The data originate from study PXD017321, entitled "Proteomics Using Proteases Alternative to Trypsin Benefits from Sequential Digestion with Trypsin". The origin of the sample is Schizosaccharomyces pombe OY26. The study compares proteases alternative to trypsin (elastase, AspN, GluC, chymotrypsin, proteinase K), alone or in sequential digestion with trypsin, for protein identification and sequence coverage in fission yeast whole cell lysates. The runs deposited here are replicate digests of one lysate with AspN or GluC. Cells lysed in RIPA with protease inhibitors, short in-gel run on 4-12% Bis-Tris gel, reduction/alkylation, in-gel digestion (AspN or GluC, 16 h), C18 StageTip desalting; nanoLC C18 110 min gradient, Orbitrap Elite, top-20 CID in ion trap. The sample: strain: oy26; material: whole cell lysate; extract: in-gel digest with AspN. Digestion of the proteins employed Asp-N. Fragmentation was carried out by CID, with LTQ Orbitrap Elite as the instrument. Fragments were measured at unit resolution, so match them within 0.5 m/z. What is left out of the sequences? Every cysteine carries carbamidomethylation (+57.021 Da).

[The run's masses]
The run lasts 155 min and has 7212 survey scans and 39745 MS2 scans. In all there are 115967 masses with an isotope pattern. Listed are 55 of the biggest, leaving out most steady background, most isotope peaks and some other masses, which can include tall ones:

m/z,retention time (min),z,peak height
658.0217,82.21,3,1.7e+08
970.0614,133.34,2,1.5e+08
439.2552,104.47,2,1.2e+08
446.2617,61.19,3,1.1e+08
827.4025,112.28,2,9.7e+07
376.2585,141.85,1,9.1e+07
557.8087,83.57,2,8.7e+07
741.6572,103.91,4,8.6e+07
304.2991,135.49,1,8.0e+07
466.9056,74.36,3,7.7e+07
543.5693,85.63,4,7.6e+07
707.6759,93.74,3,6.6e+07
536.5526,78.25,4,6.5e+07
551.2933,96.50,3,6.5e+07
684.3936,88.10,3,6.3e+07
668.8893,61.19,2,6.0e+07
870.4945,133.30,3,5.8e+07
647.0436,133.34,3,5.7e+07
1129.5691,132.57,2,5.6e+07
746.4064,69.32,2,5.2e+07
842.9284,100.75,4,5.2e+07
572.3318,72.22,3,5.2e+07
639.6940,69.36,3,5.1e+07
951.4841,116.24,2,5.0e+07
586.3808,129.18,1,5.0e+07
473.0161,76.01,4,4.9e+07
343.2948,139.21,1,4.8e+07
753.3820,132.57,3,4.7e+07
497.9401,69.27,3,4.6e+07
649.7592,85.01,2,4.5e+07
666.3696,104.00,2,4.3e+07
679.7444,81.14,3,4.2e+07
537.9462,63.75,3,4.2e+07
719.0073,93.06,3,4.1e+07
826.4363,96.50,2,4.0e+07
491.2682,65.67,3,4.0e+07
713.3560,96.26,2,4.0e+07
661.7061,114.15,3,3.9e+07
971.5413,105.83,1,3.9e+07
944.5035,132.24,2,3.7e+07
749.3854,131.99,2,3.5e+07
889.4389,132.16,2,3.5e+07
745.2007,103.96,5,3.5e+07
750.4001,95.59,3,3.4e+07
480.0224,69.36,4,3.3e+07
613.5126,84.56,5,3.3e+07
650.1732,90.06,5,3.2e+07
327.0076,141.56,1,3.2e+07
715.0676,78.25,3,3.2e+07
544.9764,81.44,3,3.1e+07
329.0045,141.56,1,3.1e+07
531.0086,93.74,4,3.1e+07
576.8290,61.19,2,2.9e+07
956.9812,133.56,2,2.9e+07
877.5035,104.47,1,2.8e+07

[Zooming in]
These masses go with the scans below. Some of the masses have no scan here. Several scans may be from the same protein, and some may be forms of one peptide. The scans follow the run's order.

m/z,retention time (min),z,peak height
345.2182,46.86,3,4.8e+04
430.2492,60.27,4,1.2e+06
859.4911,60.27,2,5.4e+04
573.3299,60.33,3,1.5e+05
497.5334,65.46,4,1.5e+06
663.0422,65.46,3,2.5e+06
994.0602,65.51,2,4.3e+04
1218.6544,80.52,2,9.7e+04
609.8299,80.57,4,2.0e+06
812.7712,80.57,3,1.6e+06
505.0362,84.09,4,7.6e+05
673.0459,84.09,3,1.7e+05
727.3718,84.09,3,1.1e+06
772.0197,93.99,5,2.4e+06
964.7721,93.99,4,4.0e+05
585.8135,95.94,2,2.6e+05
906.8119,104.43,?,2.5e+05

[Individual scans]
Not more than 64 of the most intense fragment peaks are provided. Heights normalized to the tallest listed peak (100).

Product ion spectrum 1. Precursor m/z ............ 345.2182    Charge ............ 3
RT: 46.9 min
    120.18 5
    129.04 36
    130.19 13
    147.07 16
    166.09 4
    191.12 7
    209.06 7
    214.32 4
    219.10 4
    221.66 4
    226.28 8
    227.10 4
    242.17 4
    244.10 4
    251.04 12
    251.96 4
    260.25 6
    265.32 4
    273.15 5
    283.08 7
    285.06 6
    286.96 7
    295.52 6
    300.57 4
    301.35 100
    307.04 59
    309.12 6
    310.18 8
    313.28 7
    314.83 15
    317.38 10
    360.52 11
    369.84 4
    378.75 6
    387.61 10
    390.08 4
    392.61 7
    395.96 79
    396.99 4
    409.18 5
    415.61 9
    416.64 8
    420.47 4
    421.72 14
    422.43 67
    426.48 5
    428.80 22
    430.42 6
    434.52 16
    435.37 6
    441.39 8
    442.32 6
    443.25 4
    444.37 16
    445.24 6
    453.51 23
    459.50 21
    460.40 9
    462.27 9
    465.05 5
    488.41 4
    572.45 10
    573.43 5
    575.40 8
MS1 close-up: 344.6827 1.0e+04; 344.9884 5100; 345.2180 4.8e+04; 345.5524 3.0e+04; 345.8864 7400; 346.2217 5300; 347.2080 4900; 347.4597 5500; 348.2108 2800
Candidates, best first:
#1 DKAFLKALK 99%
From: Plasma membrane ATPase 1 (pma1, P09627)
Explained peaks:
m/z 147.07: y1+
m/z 260.25: y2+
m/z 459.50: y4+
m/z 572.45: y5+
m/z 360.52: y6++
m/z 395.96: y7++
m/z 307.04: y8+++
m/z 244.10: b2+
m/z 462.27: b4+
m/z 575.40: b5+
m/z 444.37: b8++
m/z 129.04: y1-H2O+
m/z 120.18: imm F
m/z 460.40: y4+ M+1
m/z 573.43: y5+ M+1

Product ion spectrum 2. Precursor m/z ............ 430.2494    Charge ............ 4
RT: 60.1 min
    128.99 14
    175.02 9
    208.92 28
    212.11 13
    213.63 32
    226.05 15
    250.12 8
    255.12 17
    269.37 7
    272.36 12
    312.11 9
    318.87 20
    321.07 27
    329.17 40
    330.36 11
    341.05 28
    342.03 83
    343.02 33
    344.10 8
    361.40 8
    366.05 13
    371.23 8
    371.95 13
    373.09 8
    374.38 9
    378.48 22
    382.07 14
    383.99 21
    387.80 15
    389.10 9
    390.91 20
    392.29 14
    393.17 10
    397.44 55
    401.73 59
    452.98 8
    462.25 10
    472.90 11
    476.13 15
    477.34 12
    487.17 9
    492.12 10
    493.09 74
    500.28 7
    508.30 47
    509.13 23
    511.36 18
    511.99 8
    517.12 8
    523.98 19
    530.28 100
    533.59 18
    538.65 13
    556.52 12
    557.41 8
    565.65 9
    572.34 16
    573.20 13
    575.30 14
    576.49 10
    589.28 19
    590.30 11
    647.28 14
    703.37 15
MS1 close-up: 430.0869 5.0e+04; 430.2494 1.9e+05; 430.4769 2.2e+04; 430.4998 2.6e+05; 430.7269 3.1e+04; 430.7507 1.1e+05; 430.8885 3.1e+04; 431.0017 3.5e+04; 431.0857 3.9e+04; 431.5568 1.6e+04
Candidates, best first:
#1 DKAFLKALKNYPGPR 99%
From: Plasma membrane ATPase 1 (pma1, P09627)
Explained peaks:
m/z 175.02: y1+
m/z 329.17: y3+
m/z 213.63: y4++
m/z 589.28: y5+
m/z 472.90: y8++
m/z 462.25: b4+
m/z 575.30: b5+
m/z 387.80: b7++
m/z 565.65: b10++
m/z 508.30: y9++ or b9++
m/z 572.34: y10++ or y5-NH3+
m/z 703.37: y6+ or b6+

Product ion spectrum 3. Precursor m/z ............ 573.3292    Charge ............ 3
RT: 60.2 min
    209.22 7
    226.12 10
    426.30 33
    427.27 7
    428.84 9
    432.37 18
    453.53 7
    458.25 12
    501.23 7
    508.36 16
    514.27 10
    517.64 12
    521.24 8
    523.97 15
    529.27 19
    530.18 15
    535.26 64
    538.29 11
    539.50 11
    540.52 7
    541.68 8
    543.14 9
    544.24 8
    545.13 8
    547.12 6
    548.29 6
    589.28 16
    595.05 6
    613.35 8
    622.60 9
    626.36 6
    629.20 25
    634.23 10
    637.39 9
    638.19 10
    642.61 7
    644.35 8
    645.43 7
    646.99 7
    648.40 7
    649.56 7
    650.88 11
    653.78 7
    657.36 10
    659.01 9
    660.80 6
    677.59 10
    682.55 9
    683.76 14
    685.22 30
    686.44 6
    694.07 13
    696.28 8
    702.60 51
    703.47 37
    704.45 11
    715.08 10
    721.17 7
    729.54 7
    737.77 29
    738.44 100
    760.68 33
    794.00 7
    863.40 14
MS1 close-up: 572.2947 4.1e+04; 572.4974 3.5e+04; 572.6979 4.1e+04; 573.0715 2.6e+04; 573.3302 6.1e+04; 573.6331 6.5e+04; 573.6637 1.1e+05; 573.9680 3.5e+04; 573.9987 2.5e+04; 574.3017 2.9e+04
Candidates, best first:
#1 DKAFLKALKNYPGPR 99%
From: Plasma membrane ATPase 1 (pma1, P09627)
Explained peaks:
m/z 426.30: y4+
m/z 589.28: y5+
m/z 629.20: y11++
m/z 702.60: y12++
m/z 535.26: y14+++
m/z 646.99: b11++
m/z 226.12: b2-H2O+
m/z 715.08: b13-H2O++
m/z 508.36: y9++ or b9++
m/z 427.27: y4+ M+1

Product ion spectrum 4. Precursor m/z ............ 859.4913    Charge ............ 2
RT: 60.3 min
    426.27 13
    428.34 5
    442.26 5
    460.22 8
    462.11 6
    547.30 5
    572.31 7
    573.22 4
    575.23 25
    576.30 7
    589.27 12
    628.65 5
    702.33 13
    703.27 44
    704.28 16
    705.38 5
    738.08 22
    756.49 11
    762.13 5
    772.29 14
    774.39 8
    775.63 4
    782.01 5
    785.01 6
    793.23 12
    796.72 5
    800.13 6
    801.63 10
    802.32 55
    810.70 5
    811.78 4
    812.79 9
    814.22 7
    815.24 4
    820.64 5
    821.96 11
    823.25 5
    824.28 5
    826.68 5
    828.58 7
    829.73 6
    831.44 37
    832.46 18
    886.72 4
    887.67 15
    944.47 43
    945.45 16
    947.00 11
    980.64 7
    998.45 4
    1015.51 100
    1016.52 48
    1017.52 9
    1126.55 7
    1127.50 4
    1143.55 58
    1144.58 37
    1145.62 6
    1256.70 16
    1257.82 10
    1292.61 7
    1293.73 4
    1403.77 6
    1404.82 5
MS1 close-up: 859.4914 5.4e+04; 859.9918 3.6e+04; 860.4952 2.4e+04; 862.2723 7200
Same neutral mass as scan 2, at another charge and at about the same time. The peaks in common include that scan's b4+, b5+ and y5+.
Candidates, best first:
#1 DKAFLKALKNYPGPR 99%
From: Plasma membrane ATPase 1 (pma1, P09627)
Explained peaks:
m/z 426.27: y4+
m/z 589.27: y5+
m/z 703.27: y6+
m/z 831.44: y7+
m/z 944.47: y8+
m/z 1015.51: y9+
m/z 1143.55: y10+
m/z 1256.70: y11+
m/z 1403.77: y12+
m/z 702.33: y12++
m/z 738.08: y13++
m/z 802.32: y14++
m/z 462.11: b4+
m/z 575.23: b5+
m/z 774.39: b7+
m/z 1292.61: b11+
m/z 772.29: b14++
m/z 1126.55: y10-NH3+
m/z 756.49: b7-H2O+
m/z 547.30: a5+
m/z 576.30: b5+ M+1
m/z 704.28: y6+ M+1
m/z 832.46: y7+ M+1
m/z 945.45: y8+ M+1
m/z 1016.52: y9+ M+1
m/z 1127.50: y10-NH3+ M+1
m/z 1144.58: y10+ M+1
m/z 1257.82: y11+ M+1
m/z 1293.73: b11+ M+1
m/z 1404.82: y12+ M+1

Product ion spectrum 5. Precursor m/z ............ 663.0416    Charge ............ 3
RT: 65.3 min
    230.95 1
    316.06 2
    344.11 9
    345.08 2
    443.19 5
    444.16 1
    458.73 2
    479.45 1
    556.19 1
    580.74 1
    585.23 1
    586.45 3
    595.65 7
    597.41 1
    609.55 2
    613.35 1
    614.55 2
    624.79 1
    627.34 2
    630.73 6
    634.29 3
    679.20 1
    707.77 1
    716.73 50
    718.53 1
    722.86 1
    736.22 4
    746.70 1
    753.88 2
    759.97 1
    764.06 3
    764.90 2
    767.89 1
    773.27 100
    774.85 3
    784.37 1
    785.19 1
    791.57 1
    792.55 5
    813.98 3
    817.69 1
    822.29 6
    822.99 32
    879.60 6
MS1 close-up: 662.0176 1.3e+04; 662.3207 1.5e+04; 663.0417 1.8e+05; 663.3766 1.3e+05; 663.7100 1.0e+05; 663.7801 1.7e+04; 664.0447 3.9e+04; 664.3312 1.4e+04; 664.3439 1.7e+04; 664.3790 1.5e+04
Candidates, best first:
#1 DDLVLTACLAASRKRKGL 90%
From: Plasma membrane ATPase 1 (pma1, P09627)
Explained peaks:
m/z 630.73: y11++
m/z 716.73: y13++
m/z 773.27: y14++
m/z 822.99: y15++
m/z 586.45: y16+++
m/z 344.11: b3+
m/z 443.19: b4+
m/z 764.06: y14-H2O++
m/z 444.16: b4+ M+1

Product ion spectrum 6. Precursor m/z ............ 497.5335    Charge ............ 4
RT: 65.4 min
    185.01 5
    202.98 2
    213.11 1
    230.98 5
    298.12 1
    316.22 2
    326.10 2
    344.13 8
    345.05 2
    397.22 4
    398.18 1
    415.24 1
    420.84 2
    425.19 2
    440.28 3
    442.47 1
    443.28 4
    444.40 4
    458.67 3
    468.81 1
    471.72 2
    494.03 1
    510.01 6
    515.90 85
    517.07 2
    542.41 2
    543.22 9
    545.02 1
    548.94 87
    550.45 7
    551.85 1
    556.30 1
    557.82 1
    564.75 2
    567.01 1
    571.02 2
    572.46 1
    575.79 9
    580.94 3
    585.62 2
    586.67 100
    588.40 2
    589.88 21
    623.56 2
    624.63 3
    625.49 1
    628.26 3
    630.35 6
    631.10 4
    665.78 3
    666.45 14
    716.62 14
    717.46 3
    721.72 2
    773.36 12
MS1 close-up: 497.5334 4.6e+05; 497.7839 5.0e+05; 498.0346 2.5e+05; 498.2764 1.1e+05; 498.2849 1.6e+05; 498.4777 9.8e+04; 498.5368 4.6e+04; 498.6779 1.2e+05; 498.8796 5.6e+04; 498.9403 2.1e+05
The same neutral mass as scan 5, at another charge and at about the same time. Recurring here: scan 5's b3+, b4+, y11++, y13++, y14++ and y16+++.
Candidates, best first:
#1 DDLVLTACLAASRKRKGL 99%
From: Plasma membrane ATPase 1 (pma1, P09627)
Explained peaks:
m/z 550.45: y10++
m/z 630.35: y11++
m/z 716.62: y13++
m/z 773.36: y14++
m/z 515.90: y14+++
m/z 548.94: y15+++
m/z 586.67: y16+++
m/z 230.98: b2+
m/z 344.13: b3+
m/z 443.28: b4+
m/z 326.10: b3-H2O+
m/z 202.98: a2+

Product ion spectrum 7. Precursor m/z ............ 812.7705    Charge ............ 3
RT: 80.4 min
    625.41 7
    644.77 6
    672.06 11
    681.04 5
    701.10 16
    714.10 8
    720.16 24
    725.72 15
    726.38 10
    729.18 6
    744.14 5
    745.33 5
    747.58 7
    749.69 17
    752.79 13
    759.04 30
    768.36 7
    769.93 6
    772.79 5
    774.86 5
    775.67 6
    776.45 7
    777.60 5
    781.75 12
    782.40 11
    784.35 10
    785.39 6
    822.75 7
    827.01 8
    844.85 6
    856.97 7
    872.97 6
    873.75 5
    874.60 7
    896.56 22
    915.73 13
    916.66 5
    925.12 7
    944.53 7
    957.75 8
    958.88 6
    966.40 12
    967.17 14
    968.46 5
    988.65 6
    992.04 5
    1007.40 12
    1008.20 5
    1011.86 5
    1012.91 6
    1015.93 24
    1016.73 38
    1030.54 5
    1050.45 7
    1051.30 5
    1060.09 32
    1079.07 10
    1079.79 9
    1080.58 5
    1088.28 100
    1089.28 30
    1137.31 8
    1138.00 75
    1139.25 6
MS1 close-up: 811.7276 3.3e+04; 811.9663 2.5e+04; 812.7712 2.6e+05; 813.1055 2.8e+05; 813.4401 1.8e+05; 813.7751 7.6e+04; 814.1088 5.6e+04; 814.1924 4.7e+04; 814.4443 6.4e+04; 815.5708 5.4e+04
Candidates, best first:
#1 DKTGTLTKNKLSLGEPFTVSGVSG 90%
From: Plasma membrane ATPase 1 (pma1, P09627)
Explained peaks:
m/z 701.10: b13++
m/z 966.40: b18++
m/z 1015.93: b19++
m/z 1088.28: b21++
m/z 1138.00: b22++
m/z 759.04: b22+++
m/z 957.75: b18-H2O++
m/z 1079.07: b21-H2O++

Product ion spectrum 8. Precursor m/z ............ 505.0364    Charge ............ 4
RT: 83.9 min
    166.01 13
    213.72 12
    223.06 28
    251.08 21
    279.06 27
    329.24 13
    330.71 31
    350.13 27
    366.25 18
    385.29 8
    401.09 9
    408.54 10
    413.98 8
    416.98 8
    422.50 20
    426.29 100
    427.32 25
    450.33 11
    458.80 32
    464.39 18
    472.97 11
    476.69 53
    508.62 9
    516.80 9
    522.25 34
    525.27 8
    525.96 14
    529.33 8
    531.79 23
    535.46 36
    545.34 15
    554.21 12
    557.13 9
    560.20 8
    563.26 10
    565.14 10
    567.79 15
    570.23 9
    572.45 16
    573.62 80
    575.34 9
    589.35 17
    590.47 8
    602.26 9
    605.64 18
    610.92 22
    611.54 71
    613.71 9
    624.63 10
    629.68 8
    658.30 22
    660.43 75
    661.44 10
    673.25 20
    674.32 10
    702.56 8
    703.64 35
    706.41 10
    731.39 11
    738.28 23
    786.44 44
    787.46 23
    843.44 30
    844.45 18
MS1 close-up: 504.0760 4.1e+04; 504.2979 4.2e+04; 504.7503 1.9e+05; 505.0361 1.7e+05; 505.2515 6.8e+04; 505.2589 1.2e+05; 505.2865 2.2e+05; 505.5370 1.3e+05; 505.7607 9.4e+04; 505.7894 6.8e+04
Relative to scan 2, this peptide measures about 299.15 Da heavier. Shared peaks include scan 2's y3+, y5+ and y8++.
Candidates, best first:
#1 DAIDKAFLKALKNYPGPR 99%
From: Plasma membrane ATPase 1 (pma1, P09627)
Explained peaks:
m/z 329.24: y3+
m/z 426.29: y4+
m/z 589.35: y5+
m/z 703.64: y6+
m/z 472.97: y8++
m/z 508.62: y9++
m/z 572.45: y10++
m/z 702.56: y12++
m/z 573.62: y15+++
m/z 525.27: b5-H2O+
m/z 427.32: y4+ M+1
m/z 590.47: y5+ M+1

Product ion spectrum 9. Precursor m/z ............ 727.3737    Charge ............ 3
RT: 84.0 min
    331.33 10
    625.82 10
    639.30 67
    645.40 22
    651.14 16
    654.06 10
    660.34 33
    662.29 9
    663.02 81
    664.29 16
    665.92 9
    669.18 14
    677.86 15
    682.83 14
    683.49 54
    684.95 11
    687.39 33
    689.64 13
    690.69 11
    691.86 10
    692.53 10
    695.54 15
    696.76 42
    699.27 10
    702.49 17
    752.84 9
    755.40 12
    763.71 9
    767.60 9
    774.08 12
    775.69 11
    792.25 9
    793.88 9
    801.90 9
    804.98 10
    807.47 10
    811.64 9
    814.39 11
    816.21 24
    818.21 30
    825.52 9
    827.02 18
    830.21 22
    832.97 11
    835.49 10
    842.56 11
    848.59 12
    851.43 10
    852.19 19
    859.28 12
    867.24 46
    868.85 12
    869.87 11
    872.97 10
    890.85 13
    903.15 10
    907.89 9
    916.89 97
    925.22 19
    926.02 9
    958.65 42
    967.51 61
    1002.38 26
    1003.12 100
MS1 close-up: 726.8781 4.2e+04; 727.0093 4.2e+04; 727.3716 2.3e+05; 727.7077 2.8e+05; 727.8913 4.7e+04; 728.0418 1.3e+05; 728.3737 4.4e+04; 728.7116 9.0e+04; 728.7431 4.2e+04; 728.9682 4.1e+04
Candidates, best first:
#1 DPTFASSGVKRGEGLMVVTATG 80%
From: Plasma membrane ATPase 1 (pma1, P09627), if the peptide is right
Explained peaks:
m/z 848.59: y9+
m/z 660.34: y13++
m/z 695.54: b14++
m/z 867.24: b17++
m/z 916.89: b18++

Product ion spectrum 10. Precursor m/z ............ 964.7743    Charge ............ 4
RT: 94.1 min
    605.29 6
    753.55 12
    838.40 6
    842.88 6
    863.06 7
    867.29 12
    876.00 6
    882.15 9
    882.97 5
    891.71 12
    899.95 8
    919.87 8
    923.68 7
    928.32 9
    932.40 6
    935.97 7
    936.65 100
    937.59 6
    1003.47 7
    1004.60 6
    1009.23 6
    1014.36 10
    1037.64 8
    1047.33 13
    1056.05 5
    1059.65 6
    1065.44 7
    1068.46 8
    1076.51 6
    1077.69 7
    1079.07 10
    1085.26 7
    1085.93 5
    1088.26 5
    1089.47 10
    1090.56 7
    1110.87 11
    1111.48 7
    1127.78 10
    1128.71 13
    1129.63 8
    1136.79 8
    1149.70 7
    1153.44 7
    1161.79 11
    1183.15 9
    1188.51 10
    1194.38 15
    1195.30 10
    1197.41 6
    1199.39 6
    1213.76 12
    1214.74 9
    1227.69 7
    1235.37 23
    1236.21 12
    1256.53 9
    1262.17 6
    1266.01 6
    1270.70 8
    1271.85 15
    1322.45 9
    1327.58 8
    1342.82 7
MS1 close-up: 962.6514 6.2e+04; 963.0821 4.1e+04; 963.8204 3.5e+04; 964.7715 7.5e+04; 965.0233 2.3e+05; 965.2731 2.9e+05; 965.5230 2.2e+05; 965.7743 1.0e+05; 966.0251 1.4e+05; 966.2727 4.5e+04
Candidates, best first:
#1 DPVSKKVTAYVQAPDGTRITCVKGAPLWVLKTVEE 90%
From: Plasma membrane ATPase 1 (pma1, P09627)
Explained peaks:
m/z 605.29: y5+
m/z 1003.47: y8+
m/z 1213.76: y10+
m/z 1235.37: y22++
m/z 1270.70: y23++
m/z 1110.87: y30+++
m/z 1089.47: b10+
m/z 1188.51: b11+
m/z 1194.38: b22++
m/z 1322.45: b25++
m/z 838.40: b8-NH3+
m/z 1090.56: b10+ M+1
m/z 1214.74: y10+ M+1

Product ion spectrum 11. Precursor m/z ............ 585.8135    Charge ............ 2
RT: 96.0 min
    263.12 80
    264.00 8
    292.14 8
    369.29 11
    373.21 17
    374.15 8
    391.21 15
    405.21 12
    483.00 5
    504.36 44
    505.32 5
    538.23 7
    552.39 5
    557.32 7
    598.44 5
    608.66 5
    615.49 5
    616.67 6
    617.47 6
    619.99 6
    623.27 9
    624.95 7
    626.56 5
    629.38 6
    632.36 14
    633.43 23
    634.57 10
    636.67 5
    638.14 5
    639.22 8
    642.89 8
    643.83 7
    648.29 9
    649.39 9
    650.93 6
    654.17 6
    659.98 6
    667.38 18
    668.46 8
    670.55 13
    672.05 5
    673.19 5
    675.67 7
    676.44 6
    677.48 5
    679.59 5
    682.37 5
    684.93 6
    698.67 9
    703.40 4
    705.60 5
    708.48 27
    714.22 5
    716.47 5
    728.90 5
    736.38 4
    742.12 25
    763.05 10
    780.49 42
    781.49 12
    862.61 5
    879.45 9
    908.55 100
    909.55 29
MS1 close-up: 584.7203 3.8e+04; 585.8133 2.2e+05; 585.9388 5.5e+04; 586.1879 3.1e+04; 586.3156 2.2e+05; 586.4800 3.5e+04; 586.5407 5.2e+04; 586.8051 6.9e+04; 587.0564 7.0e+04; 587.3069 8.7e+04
Candidates, best first:
#1 YKVIEFQPF 99%
From: Plasma membrane ATPase 1 (pma1, P09627)
Explained peaks:
m/z 263.12: y2+
m/z 538.23: y4+
m/z 667.38: y5+
m/z 780.49: y6+
m/z 879.45: y7+
m/z 292.14: b2+
m/z 504.36: b4+
m/z 633.43: b5+
m/z 908.55: b7+
m/z 649.39: y5-H2O+
m/z 615.49: b5-H2O+
m/z 373.21: y3-H2O+ or b3-H2O+
m/z 391.21: y3+ or b3+
m/z 505.32: b4+ M+1
m/z 634.57: b5+ M+1
m/z 668.46: y5+ M+1
m/z 781.49: y6+ M+1
m/z 909.55: b7+ M+1

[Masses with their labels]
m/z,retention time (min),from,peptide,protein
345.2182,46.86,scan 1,DKAFLKALK,pma1
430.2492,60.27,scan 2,DKAFLKALKNYPGPR,pma1
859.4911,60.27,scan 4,DKAFLKALKNYPGPR,pma1
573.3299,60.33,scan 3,DKAFLKALKNYPGPR,pma1
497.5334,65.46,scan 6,DDLVLTACLAASRKRKGL,pma1
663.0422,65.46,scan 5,DDLVLTACLAASRKRKGL,pma1
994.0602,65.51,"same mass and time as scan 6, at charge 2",DDLVLTACLAASRKRKGL,pma1
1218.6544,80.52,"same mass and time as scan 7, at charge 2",DKTGTLTKNKLSLGEPFTVSGVSG,pma1
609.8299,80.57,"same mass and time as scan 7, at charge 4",DKTGTLTKNKLSLGEPFTVSGVSG,pma1
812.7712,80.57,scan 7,DKTGTLTKNKLSLGEPFTVSGVSG,pma1
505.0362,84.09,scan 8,DAIDKAFLKALKNYPGPR,pma1
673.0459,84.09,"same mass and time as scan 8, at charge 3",DAIDKAFLKALKNYPGPR,pma1
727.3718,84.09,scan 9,DPTFASSGVKRGEGLMVVTATG (uncertain),"pma1, if the peptide is right"
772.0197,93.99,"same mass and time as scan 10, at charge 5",DPVSKKVTAYVQAPDGTRITCVKGAPLWVLKTVEE,pma1
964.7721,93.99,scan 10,DPVSKKVTAYVQAPDGTRITCVKGAPLWVLKTVEE,pma1
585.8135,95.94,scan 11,YKVIEFQPF,pma1
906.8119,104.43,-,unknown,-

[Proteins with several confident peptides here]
- Scans 1, 2, 3, 4, 5, 6, 7, 8, 10 and 11: 7 peptides of Plasma membrane ATPase 1 (pma1, P09627). These scans cover residues 376-435 and 441-484 of its 919 residues. Scan 9 may belong here too.